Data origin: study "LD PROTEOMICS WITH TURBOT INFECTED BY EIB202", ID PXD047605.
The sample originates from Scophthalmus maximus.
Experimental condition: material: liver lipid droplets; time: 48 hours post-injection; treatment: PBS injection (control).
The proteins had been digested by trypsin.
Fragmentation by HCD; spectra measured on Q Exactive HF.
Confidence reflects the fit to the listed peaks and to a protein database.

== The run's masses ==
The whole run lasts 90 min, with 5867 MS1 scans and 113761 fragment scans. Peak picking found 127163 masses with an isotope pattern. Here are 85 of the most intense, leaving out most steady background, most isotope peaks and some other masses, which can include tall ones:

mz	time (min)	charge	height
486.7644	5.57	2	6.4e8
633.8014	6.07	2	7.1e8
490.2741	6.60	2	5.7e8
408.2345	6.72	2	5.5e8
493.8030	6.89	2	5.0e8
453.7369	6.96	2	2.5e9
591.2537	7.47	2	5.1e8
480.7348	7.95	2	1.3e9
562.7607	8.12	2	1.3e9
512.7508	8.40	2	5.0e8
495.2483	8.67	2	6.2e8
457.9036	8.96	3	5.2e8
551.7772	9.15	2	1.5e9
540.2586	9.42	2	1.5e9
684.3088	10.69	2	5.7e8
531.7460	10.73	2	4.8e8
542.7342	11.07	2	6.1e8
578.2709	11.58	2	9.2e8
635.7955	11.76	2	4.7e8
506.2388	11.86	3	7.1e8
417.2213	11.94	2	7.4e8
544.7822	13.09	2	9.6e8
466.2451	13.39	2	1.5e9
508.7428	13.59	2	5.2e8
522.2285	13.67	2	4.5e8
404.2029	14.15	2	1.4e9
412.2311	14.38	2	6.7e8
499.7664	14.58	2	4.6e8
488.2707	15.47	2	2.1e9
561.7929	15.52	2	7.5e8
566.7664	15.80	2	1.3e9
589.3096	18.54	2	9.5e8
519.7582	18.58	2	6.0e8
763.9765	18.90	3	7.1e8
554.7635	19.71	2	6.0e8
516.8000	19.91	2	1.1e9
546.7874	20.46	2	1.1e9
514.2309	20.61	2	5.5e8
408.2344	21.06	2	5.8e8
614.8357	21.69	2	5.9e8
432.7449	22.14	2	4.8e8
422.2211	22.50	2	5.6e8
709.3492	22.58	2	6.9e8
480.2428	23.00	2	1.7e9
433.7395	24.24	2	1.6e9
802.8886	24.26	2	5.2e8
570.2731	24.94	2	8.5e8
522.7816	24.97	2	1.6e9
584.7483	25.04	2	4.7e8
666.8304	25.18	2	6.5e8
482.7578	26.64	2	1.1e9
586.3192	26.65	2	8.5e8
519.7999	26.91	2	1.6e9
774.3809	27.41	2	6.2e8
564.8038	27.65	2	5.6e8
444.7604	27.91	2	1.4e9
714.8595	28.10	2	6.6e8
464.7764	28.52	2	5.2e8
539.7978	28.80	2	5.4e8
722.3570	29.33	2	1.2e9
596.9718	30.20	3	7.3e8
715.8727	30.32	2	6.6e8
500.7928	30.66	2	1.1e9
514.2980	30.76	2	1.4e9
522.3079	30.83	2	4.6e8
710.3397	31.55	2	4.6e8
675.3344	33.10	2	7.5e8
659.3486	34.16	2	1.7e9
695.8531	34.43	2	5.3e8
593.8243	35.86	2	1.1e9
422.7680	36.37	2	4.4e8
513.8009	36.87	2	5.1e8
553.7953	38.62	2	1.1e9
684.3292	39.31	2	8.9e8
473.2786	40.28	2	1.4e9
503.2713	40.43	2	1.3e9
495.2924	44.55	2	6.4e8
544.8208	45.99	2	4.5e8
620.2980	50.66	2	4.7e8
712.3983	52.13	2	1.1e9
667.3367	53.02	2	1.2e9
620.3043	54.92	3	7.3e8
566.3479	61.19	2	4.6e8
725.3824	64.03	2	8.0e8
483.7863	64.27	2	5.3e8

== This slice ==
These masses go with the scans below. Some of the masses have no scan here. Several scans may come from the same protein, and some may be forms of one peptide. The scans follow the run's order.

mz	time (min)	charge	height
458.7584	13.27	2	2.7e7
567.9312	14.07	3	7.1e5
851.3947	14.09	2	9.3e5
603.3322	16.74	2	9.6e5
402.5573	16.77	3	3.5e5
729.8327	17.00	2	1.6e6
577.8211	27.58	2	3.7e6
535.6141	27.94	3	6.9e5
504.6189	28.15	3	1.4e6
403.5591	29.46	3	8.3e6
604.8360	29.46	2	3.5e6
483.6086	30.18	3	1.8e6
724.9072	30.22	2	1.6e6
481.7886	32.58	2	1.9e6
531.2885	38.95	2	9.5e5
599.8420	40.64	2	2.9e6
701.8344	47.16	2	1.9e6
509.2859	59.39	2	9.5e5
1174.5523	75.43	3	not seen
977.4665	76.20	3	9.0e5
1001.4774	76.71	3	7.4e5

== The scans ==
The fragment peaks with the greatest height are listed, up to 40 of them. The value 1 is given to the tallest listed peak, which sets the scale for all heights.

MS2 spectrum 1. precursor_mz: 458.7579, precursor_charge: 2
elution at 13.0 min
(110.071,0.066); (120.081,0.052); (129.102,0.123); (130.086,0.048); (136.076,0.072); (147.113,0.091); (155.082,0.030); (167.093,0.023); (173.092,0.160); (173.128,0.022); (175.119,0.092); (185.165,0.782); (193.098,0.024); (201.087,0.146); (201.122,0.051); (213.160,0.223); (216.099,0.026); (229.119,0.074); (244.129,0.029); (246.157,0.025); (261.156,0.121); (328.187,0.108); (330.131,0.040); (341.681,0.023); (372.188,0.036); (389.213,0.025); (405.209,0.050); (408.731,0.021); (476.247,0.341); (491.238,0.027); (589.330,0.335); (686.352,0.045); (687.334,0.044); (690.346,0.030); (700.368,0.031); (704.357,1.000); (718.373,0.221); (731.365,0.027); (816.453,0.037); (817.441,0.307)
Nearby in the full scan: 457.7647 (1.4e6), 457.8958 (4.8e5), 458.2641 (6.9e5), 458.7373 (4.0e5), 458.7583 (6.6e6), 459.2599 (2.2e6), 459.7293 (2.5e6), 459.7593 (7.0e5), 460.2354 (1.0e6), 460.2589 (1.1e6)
Labelled peaks: 147.113 is y1 +K | 261.156 is y2 +N | 389.213 is y3 +Q | 476.247 is y4 +S | 589.330 is y5 +L | 704.357 is y6 +D | 817.441 is y7 +L | 213.160 is b2 +VL | 328.187 is b3 +D | 129.102 is y1-H2O | 130.086 is y1-NH3 | 244.129 is y2-NH3 | 372.188 is y3-NH3 | 686.352 is y6-H2O | 687.334 is y6-NH3 | 185.165 is a2 | 173.128 is int LS-CO | 201.122 is int LS | 216.099 is int SQ | 229.119 is int LD
Likeliest peptide: VLDLSQNK
Match probability: 0.99
Protein: B3/B4 tRNA-binding domain-containing protein (F2P81_012078, A0A6A4SNM4)

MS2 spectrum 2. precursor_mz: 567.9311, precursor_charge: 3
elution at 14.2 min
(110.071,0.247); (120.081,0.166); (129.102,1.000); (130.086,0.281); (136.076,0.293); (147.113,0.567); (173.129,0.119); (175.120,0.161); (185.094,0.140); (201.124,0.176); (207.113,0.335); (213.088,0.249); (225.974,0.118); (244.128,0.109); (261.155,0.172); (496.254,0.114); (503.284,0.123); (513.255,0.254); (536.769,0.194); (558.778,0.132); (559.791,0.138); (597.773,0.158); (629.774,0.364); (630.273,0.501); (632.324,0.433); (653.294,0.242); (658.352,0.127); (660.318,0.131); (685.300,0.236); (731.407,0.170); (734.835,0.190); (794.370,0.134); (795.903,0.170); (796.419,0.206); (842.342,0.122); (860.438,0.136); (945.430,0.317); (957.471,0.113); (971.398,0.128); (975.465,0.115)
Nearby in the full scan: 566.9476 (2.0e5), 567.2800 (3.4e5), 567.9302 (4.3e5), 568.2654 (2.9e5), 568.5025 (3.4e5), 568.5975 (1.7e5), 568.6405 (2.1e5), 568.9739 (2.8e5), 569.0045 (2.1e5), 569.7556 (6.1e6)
Labelled peaks: 147.113 is y1 +K | 261.155 is y2 +N | 503.284 is y4 +EL | 632.324 is y5 +E | 731.407 is y6 +V | 860.438 is y7 +E | 975.465 is y8 +D | 536.769 is y9++ +P | 244.128 is b2 +DK | 630.273 is b6 | 842.342 is b8 +PD | 971.398 is b9 +E | 129.102 is y1-H2O | 130.086 is y1-NH3 | 957.471 is y8-H2O
Likeliest peptide: DKGAEEPDEVEELNK
Match probability: 0.99
Protein: B3/B4 tRNA-binding domain-containing protein (F2P81_012078, A0A6A4SNM4)

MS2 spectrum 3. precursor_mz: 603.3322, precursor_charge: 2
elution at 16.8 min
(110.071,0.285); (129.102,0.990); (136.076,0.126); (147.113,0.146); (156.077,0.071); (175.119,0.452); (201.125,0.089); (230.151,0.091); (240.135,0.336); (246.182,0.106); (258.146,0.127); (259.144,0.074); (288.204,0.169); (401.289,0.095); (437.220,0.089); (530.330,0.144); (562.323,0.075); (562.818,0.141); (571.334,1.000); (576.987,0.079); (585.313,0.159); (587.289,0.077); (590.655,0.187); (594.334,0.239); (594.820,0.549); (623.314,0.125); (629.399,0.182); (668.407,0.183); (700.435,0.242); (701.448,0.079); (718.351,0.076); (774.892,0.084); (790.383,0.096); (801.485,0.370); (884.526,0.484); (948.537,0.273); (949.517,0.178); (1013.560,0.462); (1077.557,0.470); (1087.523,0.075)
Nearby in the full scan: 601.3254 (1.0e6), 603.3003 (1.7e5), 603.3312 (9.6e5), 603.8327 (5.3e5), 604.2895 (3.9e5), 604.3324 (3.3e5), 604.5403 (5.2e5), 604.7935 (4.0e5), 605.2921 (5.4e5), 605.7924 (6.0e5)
Labelled peaks: 175.119 is y1 +R | 288.204 is y2 +I | 401.289 is y3 +L | 530.330 is y4 +E | 629.399 is y5 +V | 700.435 is y6 +A | 801.485 is y7 +T | 1077.557 is y9 +EM(ox) | 258.146 is b2 +KE | 884.526 is y8-CH4SO | 1013.560 is y9-CH4SO | 240.135 is b2-H2O | 230.151 is a2 | 571.334 is precursor-CH4SO++ | 594.334 is precursor-H2O++ | 594.820 is precursor-NH3++
Likeliest peptide: KEM(ox)TAVELIR
Match probability: 0.99
Protein: B3/B4 tRNA-binding domain-containing protein (F2P81_012078, A0A6A4SNM4)

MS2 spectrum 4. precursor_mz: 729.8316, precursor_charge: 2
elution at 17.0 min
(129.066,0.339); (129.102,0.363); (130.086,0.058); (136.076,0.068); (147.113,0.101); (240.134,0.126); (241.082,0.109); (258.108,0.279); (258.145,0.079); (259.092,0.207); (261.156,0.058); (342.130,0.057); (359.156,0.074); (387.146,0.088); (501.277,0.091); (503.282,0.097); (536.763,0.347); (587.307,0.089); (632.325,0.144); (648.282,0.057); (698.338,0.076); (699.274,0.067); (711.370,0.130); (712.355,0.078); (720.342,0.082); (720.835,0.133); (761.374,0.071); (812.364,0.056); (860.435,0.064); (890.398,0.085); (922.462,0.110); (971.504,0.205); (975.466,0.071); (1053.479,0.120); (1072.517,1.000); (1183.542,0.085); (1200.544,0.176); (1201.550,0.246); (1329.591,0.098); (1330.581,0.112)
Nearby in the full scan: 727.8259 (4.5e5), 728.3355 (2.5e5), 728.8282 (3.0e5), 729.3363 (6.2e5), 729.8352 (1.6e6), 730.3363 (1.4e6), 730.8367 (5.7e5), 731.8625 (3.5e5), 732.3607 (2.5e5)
Compared with scan 2, the neutral mass is about 243.12 Da lighter. The peaks in common include that scan's y1, y2, y4, y5, y7, y8 and y9++.
Labelled peaks: 147.113 is y1 +K | 261.156 is y2 +N | 503.282 is y4 +EL | 632.325 is y5 +E | 860.435 is y7 +EV | 975.466 is y8 +D | 1072.517 is y9 +P | 536.763 is y9++ | 1201.550 is y10 +E | 129.066 is b2 +GA | 258.108 is b3 +E | 129.102 is y1-H2O | 130.086 is y1-NH3 | 1183.542 is y10-H2O | 720.835 is precursor-H2O++ | 241.082 is int EE-H2O | 259.092 is int EE | 342.130 is int EPD
Likeliest peptide: GAEEPDEVEELNK
Match probability: 0.99
Protein: B3/B4 tRNA-binding domain-containing protein (F2P81_012078, A0A6A4SNM4)

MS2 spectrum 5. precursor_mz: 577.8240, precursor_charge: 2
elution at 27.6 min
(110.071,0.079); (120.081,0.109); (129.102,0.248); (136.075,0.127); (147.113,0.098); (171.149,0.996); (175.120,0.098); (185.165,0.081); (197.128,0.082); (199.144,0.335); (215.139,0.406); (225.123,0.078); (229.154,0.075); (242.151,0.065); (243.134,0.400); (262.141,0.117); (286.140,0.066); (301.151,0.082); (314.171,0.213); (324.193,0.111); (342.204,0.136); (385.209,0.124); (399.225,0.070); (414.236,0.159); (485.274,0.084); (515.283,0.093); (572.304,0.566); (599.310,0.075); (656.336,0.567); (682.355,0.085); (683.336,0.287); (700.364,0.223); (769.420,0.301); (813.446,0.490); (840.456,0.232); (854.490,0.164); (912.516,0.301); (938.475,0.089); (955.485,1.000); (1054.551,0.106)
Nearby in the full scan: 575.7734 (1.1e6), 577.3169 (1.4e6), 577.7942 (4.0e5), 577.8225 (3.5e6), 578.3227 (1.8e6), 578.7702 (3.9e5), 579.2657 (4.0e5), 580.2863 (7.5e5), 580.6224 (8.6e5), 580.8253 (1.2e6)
Labelled peaks: 147.113 is y1 +K | 262.141 is y2 +D | 515.283 is y5 +PGV | 572.304 is y6 +G | 700.364 is y7 +Q | 813.446 is y8 +L | 912.516 is y9 +V | 243.134 is b2 +EL | 342.204 is b3 +V | 129.102 is y1-H2O | 682.355 is y7-H2O | 683.336 is y7-NH3 | 225.123 is b2-H2O | 324.193 is b3-H2O | 215.139 is a2
Likeliest peptide: ELVLQGPGVDK
Match probability: 0.99
Protein: B3/B4 tRNA-binding domain-containing protein (F2P81_012078, A0A6A4SNM4)

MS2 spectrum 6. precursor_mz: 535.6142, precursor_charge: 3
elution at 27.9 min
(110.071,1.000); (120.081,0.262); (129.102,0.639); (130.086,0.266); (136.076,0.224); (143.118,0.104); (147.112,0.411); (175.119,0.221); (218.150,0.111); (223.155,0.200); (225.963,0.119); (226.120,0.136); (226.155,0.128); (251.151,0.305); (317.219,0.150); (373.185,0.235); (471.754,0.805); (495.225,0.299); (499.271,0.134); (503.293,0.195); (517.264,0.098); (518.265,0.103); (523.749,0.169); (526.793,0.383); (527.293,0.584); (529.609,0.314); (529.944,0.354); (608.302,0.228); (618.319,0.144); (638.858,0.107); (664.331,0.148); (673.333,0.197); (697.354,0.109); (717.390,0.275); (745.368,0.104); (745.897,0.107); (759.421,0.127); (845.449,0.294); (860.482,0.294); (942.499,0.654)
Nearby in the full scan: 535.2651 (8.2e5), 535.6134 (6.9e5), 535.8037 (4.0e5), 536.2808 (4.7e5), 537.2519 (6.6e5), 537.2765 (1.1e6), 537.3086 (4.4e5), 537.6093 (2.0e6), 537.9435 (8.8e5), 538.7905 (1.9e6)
Labelled peaks: 147.112 is y1 +K | 317.219 is y3 +GL | 759.421 is y7 | 860.482 is y8 +T | 499.271 is y9++ +H | 251.151 is b2 +HL | 495.225 is b4 +ED | 608.302 is b5 +L | 745.368 is b6 +H | 373.185 is b6++ | 523.749 is b9++ +TEA | 673.333 is b12++ +LEG | 129.102 is y1-H2O | 130.086 is y1-NH3 | 223.155 is a2 | 529.609 is precursor-H2O+++ | 529.944 is precursor-NH3+++ | 110.071 is immonium H
Likeliest peptide: HLEDLHTEALEGLK
Match probability: 0.99
Protein: Uncharacterized protein (SMAX5B_000301, A0A2U9CPS5)

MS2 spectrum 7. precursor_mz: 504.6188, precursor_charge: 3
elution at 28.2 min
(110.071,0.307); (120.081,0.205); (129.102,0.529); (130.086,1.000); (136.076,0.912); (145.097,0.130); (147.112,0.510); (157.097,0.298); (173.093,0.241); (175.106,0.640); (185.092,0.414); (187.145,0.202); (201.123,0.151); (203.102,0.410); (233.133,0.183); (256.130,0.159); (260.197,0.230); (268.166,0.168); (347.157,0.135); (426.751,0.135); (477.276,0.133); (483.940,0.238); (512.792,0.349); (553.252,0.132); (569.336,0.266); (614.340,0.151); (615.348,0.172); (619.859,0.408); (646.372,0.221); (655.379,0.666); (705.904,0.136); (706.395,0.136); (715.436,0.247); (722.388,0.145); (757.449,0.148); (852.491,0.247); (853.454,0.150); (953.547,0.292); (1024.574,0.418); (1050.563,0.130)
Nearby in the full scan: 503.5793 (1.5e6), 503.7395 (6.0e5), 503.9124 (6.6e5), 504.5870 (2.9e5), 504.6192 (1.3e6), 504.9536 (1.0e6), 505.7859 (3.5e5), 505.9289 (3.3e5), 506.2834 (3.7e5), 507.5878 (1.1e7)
Labelled peaks: 147.112 is y1 +K | 260.197 is y2 +L | 187.145 is y3++ +L | 715.436 is y6 +DVQ | 852.491 is y7 +H | 426.751 is y7++ | 953.547 is y8 +T | 477.276 is y8++ | 1024.574 is y9 +A | 512.792 is y9++ | 569.336 is y10++ +I | 619.859 is y11++ +T | 655.379 is y12++ +A | 705.904 is y13++ +T | 203.102 is b2 +TT | 129.102 is y1-H2O | 130.086 is y1-NH3 | 646.372 is y12-H2O++ | 185.092 is b2-H2O | 256.130 is b3-H2O | 175.106 is a2 | 145.097 is int TA-CO | 173.093 is int TA | 110.071 is immonium H
Likeliest peptide: TTATIATHDVQLLK
Match probability: 0.99
Protein: B3/B4 tRNA-binding domain-containing protein (F2P81_012078, A0A6A4SNM4)

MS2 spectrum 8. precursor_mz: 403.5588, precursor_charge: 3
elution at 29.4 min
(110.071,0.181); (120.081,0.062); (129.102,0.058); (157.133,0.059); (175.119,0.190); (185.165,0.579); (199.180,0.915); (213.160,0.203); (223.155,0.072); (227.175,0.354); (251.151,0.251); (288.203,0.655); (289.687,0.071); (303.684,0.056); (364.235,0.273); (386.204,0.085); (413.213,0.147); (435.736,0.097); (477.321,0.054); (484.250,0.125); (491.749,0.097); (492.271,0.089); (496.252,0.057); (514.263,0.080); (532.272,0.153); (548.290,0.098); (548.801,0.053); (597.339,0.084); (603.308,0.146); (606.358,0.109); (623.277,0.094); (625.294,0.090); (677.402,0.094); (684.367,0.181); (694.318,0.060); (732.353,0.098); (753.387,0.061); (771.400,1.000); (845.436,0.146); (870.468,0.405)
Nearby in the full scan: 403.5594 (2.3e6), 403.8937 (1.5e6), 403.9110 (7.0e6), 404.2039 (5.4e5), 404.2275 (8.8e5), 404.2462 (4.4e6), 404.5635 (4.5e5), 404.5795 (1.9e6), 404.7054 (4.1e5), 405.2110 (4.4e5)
Labelled peaks: 175.119 is y1 +R | 288.203 is y2 +L | 532.272 is y4 +ED | 603.308 is y5 +A | 732.353 is y6 +E | 845.436 is y7 +L | 491.749 is y8++ +H | 548.290 is y9++ +L | 227.175 is b2 +LL | 364.235 is b3 +H | 477.321 is b4 +L | 606.358 is b5 +E | 303.684 is b5++ | 677.402 is b6 +A | 386.204 is y3-NH3 | 514.263 is y4-H2O | 199.180 is a2 | 223.155 is int LH-CO | 251.151 is int LH | 110.071 is immonium H
Likeliest peptide: LLHLEAEDLR
Match probability: 0.99
Protein: B3/B4 tRNA-binding domain-containing protein (F2P81_012078, A0A6A4SNM4)
Likely co-fragmented peptide: IIIVSSLAHEK (3+, m/z 403.91): 413.213 is y3 | 484.250 is y4 | 597.339 is y5 | 684.367 is y6 | 771.400 is y7 | 870.468 is y8

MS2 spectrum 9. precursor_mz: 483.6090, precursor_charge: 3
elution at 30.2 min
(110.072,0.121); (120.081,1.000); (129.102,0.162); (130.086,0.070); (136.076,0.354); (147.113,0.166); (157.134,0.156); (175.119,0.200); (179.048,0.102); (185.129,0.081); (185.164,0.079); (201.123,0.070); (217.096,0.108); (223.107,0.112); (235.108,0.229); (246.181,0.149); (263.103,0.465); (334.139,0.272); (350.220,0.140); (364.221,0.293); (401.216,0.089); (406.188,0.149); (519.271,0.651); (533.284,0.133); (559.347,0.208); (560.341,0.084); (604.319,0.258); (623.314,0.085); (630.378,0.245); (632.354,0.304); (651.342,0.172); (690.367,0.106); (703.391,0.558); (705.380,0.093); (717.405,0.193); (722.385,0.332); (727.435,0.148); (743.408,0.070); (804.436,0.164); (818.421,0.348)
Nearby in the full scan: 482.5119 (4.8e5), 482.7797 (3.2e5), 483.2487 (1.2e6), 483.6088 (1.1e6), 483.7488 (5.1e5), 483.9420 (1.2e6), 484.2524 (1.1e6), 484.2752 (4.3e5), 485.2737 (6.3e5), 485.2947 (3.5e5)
Labelled peaks: 147.113 is y1 +K | 246.181 is y2 +V | 559.347 is y5 +ALE | 630.378 is y6 +A | 727.435 is y7 +P | 364.221 is y7++ | 350.220 is b3 +VLH | 651.342 is b6 +VSD | 722.385 is b7 +A | 129.102 is y1-H2O | 130.086 is y1-NH3 | 401.216 is b8-H2O++ | 185.164 is a2 | 110.072 is immonium H
Likeliest peptide: VLHVSDAPAALEVK
Match probability: 0.99
Protein: B3/B4 tRNA-binding domain-containing protein (F2P81_012078, A0A6A4SNM4)

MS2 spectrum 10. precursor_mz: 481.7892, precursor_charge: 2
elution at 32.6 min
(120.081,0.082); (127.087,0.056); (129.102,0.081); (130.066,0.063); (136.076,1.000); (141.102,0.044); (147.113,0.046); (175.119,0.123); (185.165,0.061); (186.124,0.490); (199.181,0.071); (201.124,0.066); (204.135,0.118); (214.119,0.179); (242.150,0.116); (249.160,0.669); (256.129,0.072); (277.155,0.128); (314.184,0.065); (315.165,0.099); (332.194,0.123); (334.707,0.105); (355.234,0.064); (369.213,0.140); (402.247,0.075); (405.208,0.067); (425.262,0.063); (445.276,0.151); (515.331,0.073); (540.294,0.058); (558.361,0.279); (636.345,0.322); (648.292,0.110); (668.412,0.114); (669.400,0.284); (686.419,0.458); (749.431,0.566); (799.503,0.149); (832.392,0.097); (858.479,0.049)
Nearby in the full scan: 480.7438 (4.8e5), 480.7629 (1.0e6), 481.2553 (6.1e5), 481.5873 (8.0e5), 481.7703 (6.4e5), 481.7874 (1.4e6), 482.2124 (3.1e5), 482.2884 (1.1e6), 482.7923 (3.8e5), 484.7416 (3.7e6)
Labelled peaks: 147.113 is y1 +K | 204.135 is y2 +G | 332.194 is y3 +Q | 445.276 is y4 +L | 558.361 is y5 +L | 686.419 is y6 +Q | 799.503 is y7 +L | 277.155 is b2 +YL | 129.102 is y1-H2O | 186.124 is y2-H2O | 314.184 is y3-H2O | 315.165 is y3-NH3 | 249.160 is a2 | 242.150 is int LQ | 355.234 is int LQL | 136.076 is immonium Y
Likeliest peptide: YLQLLQGK
Match probability: 0.99
Protein: B3/B4 tRNA-binding domain-containing protein (F2P81_012078, A0A6A4SNM4)

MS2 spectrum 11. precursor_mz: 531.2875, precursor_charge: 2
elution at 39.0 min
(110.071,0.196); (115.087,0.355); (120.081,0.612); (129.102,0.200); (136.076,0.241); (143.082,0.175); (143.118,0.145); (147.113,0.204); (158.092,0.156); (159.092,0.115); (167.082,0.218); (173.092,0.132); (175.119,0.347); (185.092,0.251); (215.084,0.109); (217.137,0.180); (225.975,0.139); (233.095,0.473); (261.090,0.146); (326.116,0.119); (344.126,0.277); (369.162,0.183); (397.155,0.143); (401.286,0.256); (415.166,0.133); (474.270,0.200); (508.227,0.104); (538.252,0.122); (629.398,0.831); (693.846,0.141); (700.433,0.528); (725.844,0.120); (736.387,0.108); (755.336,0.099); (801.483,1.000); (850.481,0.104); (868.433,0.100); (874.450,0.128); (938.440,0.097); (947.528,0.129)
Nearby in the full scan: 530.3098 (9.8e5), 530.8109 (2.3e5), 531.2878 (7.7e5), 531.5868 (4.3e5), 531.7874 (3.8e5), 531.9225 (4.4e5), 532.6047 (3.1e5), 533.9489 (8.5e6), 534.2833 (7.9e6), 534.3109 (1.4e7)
Compared with scan 3, the neutral mass is about 144.09 Da lighter. Shared peaks include that scan's y1, y3, y5, y6 and y7.
Labelled peaks: 175.119 is y1 +R | 401.286 is y3 +LI | 629.398 is y5 +VE | 700.433 is y6 +A | 801.483 is y7 +T | 261.090 is b2 +EM | 158.092 is y1-NH3 | 344.126 is b3-H2O | 415.166 is b4-H2O | 233.095 is a2 | 173.092 is int TA
Likeliest peptide: EMTAVELIR
Match probability: 0.99
Protein: B3/B4 tRNA-binding domain-containing protein (F2P81_012078, A0A6A4SNM4)

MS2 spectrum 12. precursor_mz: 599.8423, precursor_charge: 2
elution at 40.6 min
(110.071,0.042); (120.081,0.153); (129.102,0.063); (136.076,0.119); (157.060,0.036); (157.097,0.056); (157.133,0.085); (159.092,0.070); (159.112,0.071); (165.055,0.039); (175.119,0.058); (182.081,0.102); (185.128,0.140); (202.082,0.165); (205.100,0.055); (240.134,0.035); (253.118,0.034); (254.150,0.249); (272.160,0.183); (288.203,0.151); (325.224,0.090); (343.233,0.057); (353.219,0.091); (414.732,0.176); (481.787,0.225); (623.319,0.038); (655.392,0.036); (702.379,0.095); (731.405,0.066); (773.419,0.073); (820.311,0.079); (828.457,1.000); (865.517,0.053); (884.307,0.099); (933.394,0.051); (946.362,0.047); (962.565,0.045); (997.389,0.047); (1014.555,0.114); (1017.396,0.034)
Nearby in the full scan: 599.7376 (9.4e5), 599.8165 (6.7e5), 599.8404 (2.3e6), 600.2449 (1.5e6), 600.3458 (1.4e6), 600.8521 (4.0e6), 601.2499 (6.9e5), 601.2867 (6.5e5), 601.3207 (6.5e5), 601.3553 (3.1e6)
Labelled peaks: 175.119 is y1 +R | 288.203 is y2 +L | 731.405 is y7 | 828.457 is y8 +P | 414.732 is y8++ | 1014.555 is y10 +SV | 185.128 is b2 +LA | 272.160 is b3 +S | 254.150 is b3-H2O | 353.219 is b4-H2O | 157.133 is a2
Likeliest peptide: LASVPSAIGDLR
Match probability: 0.99
Protein: B3/B4 tRNA-binding domain-containing protein (F2P81_012078, A0A6A4SNM4)

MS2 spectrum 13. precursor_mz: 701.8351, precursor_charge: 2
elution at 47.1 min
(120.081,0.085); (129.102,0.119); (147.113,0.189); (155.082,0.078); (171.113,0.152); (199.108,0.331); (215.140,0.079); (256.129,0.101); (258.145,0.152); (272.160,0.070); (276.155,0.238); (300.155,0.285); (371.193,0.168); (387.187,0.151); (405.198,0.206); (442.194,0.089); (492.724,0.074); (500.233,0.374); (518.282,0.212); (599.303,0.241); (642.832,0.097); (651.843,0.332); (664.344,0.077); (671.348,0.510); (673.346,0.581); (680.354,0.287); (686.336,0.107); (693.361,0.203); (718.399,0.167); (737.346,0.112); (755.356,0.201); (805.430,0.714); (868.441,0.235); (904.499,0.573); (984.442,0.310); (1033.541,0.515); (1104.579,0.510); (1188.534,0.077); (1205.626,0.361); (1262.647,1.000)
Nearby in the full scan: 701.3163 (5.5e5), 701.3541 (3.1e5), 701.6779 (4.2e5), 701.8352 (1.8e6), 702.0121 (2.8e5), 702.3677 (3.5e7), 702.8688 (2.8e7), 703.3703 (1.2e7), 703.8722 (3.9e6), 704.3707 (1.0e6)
Labelled peaks: 984.442 is y8 | 492.724 is y8++ | 1188.534 is y10 +GF | 215.140 is b2 +IT | 272.160 is b3 +G | 120.081 is immonium F
Likeliest peptide: ITGFPADFYSER
Match probability: 0.45
Protein: B3/B4 tRNA-binding domain-containing protein (F2P81_012078, A0A6A4SNM4), if the peptide is right

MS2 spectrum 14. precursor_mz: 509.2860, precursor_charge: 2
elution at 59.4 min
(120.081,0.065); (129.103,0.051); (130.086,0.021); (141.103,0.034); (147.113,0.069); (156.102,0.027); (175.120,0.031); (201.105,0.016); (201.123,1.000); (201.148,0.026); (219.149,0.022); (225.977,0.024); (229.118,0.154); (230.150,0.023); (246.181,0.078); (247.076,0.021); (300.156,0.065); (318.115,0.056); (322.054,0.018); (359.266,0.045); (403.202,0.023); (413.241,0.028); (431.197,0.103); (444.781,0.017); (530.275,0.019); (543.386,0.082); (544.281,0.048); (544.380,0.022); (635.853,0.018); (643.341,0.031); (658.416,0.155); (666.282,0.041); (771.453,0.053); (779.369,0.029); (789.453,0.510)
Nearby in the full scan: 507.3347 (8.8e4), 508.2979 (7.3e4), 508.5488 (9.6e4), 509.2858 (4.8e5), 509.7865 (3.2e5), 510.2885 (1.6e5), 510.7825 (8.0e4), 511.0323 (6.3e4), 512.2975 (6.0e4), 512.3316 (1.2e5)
Labelled peaks: 147.113 is y1 +K | 246.181 is y2 +V | 359.266 is y3 +I | 543.386 is y5 +AL | 658.416 is y6 +D | 789.453 is y7 +M | 229.118 is b2 +DI | 129.103 is y1-H2O | 130.086 is y1-NH3 | 201.123 is a2 | 247.076 is int MD | 300.156 is int DAL | 318.115 is int MDA | 413.241 is int DALI | 431.197 is int IMDA
Likeliest peptide: DIMDALIVK
Match probability: 0.99
Protein: B3/B4 tRNA-binding domain-containing protein (F2P81_012078, A0A6A4SNM4)

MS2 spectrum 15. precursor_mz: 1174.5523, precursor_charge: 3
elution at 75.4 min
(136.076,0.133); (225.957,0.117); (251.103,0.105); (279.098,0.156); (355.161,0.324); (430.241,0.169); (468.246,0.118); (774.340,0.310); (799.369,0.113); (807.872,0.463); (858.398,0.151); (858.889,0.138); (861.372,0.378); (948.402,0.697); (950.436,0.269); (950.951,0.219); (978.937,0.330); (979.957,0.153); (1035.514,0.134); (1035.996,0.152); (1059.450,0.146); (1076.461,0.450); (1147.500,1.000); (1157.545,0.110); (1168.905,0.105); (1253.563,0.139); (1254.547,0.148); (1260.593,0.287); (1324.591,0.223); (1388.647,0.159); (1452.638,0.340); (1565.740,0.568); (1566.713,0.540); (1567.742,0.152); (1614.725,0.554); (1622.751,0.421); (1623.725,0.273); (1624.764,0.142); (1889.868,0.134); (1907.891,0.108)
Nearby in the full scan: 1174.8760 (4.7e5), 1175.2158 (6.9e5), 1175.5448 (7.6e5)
Labelled peaks: 430.241 is y4 | 774.340 is y8 | 861.372 is y9 +S | 948.402 is y10 +S | 1076.461 is y11 +Q | 1147.500 is y12 +A | 1260.593 is y13 +I | 1388.647 is y14 +Q | 1614.725 is y16 +PE | 807.872 is y16++ | 858.398 is y17++ +T | 950.436 is y19++ +PS | 978.937 is y20++ +G | 279.098 is b2 +DY | 1253.563 is b10 | 1324.591 is b11 +A | 1452.638 is b12 +Q | 1565.740 is b13 +L | 1622.751 is b14 +G | 1907.891 is b17 +PST | 1059.450 is y11-NH3 | 799.369 is y16-NH3++ | 1889.868 is b17-H2O | 251.103 is a2 | 355.161 is int PEQ | 468.246 is int PEQI | 136.076 is immonium Y
Likeliest peptide: DYLGDFIEHYAQLGPSTPEQIAQSSGGDDTGPR
Match probability: 0.90
Protein: Transcriptional activator protein Pur-beta (F2P81_014339, A0A6A4SJH9)

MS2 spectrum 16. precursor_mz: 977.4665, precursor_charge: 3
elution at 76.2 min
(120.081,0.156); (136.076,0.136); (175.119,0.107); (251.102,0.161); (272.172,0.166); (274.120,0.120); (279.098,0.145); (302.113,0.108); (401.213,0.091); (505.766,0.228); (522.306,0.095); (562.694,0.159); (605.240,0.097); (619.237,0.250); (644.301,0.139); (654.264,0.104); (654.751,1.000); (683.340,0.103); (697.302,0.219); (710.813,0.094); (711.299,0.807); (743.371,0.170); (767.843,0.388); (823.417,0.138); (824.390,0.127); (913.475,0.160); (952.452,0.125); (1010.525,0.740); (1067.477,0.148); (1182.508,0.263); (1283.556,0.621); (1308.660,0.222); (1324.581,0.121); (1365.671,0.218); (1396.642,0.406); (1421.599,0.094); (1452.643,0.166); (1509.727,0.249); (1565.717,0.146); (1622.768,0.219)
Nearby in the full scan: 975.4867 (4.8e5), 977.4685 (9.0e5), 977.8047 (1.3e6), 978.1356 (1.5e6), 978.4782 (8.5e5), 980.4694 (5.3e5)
Labelled peaks: 175.119 is y1 +R | 272.172 is y2 +P | 401.213 is y3 +E | 644.301 is y5 +QD | 743.371 is y6 +V | 913.475 is y8 +GL | 1010.525 is y9 +P | 505.766 is y9++ | 1308.660 is y12 +PSN | 1365.671 is y13 +G | 683.340 is y13++ | 279.098 is b2 +DY | 711.299 is b6 | 824.390 is b7 +I | 1324.581 is b11 | 1452.643 is b12 +Q | 1565.717 is b13 +L | 1622.768 is b14 +G | 251.102 is a2 | 120.081 is immonium F | 136.076 is immonium Y
Likeliest peptide: DYLGDFIEHYAQLGPSNPGLVQDEPR
Match probability: 0.99
Protein: a variant or close relative of Transcriptional activator protein Pur-beta (F2P81_014339, A0A6A4SJH9)

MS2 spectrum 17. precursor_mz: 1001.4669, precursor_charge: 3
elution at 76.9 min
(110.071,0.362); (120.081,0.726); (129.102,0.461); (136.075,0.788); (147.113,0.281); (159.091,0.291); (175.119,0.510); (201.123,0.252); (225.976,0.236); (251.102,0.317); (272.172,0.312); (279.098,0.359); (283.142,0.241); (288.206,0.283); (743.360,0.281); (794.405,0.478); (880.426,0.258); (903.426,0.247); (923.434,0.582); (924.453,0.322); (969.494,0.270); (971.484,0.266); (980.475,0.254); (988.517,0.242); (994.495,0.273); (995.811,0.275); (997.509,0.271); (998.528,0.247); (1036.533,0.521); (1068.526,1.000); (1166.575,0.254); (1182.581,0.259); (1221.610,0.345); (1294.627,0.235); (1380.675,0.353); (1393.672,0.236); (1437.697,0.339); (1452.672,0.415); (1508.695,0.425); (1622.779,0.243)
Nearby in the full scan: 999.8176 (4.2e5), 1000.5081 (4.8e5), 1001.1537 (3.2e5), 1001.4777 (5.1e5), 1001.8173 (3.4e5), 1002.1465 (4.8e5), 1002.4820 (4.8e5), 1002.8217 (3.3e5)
Labelled peaks: 175.119 is y1 +R | 272.172 is y2 +P | 743.360 is y6 | 971.484 is y8 +DI | 1068.526 is y9 +P | 1182.581 is y10 +N | 1380.675 is y12 +PT | 1437.697 is y13 +G | 279.098 is b2 +DY | 1452.672 is b12 | 1622.779 is b14 +LG | 251.102 is a2 | 995.811 is precursor-NH3+++ | 110.071 is immonium H | 120.081 is immonium F | 136.075 is immonium Y
Likeliest peptide: DYLGDFIEHYAQLGPTNPDIVQDEPR
Match probability: 0.90
Protein: a variant or close relative of Transcriptional activator protein Pur-beta (F2P81_014339, A0A6A4SJH9)

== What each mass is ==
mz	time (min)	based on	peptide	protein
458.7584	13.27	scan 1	VLDLSQNK	B3/B4 tRNA-binding domain-containing protein (A0A6A4SNM4)
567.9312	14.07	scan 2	DKGAEEPDEVEELNK	B3/B4 tRNA-binding domain-containing protein (A0A6A4SNM4)
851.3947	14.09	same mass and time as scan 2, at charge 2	DKGAEEPDEVEELNK	B3/B4 tRNA-binding domain-containing protein (A0A6A4SNM4)
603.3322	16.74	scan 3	KEM(ox)TAVELIR	B3/B4 tRNA-binding domain-containing protein (A0A6A4SNM4)
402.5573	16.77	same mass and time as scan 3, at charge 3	KEM(ox)TAVELIR	B3/B4 tRNA-binding domain-containing protein (A0A6A4SNM4)
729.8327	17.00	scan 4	GAEEPDEVEELNK	B3/B4 tRNA-binding domain-containing protein (A0A6A4SNM4)
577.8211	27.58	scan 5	ELVLQGPGVDK	B3/B4 tRNA-binding domain-containing protein (A0A6A4SNM4)
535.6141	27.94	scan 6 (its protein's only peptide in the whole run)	HLEDLHTEALEGLK	Uncharacterized protein (A0A2U9CPS5) (rests on one peptide)
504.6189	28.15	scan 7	TTATIATHDVQLLK	B3/B4 tRNA-binding domain-containing protein (A0A6A4SNM4)
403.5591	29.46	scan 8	LLHLEAEDLR	B3/B4 tRNA-binding domain-containing protein (A0A6A4SNM4)
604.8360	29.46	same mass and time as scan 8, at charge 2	LLHLEAEDLR	B3/B4 tRNA-binding domain-containing protein (A0A6A4SNM4)
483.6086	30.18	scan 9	VLHVSDAPAALEVK	B3/B4 tRNA-binding domain-containing protein (A0A6A4SNM4)
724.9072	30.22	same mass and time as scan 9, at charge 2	VLHVSDAPAALEVK	B3/B4 tRNA-binding domain-containing protein (A0A6A4SNM4)
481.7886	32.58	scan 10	YLQLLQGK	B3/B4 tRNA-binding domain-containing protein (A0A6A4SNM4)
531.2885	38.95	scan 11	EMTAVELIR	B3/B4 tRNA-binding domain-containing protein (A0A6A4SNM4)
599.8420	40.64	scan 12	LASVPSAIGDLR	B3/B4 tRNA-binding domain-containing protein (A0A6A4SNM4)
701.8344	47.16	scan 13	ITGFPADFYSER (only a guess)	B3/B4 tRNA-binding domain-containing protein (A0A6A4SNM4), if the peptide is right
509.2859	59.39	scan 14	DIMDALIVK	B3/B4 tRNA-binding domain-containing protein (A0A6A4SNM4)
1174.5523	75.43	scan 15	DYLGDFIEHYAQLGPSTPEQIAQSSGGDDTGPR	Transcriptional activator protein Pur-beta (A0A6A4SJH9)
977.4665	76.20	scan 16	DYLGDFIEHYAQLGPSNPGLVQDEPR	a variant or close relative of Transcriptional activator protein Pur-beta (A0A6A4SJH9)
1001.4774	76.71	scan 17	DYLGDFIEHYAQLGPTNPDIVQDEPR	a variant or close relative of Transcriptional activator protein Pur-beta (A0A6A4SJH9)

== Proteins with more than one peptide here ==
- Scans 1, 2, 3, 4, 5, 7, 8, 9, 10, 11, 12 and 14: 12 peptides of B3/B4 tRNA-binding domain-containing protein (F2P81_012078, A0A6A4SNM4). These scans cover residues 20-30, 82-93, 191-198, 277-291, 296-309, 356-369, 390-409, 423-430 and 479-487 of its 560 residues. Scan 13 may belong here too.
- Scans 15, 16 and 17: 3 peptides of Transcriptional activator protein Pur-beta (F2P81_014339, A0A6A4SJH9) or of its close relatives.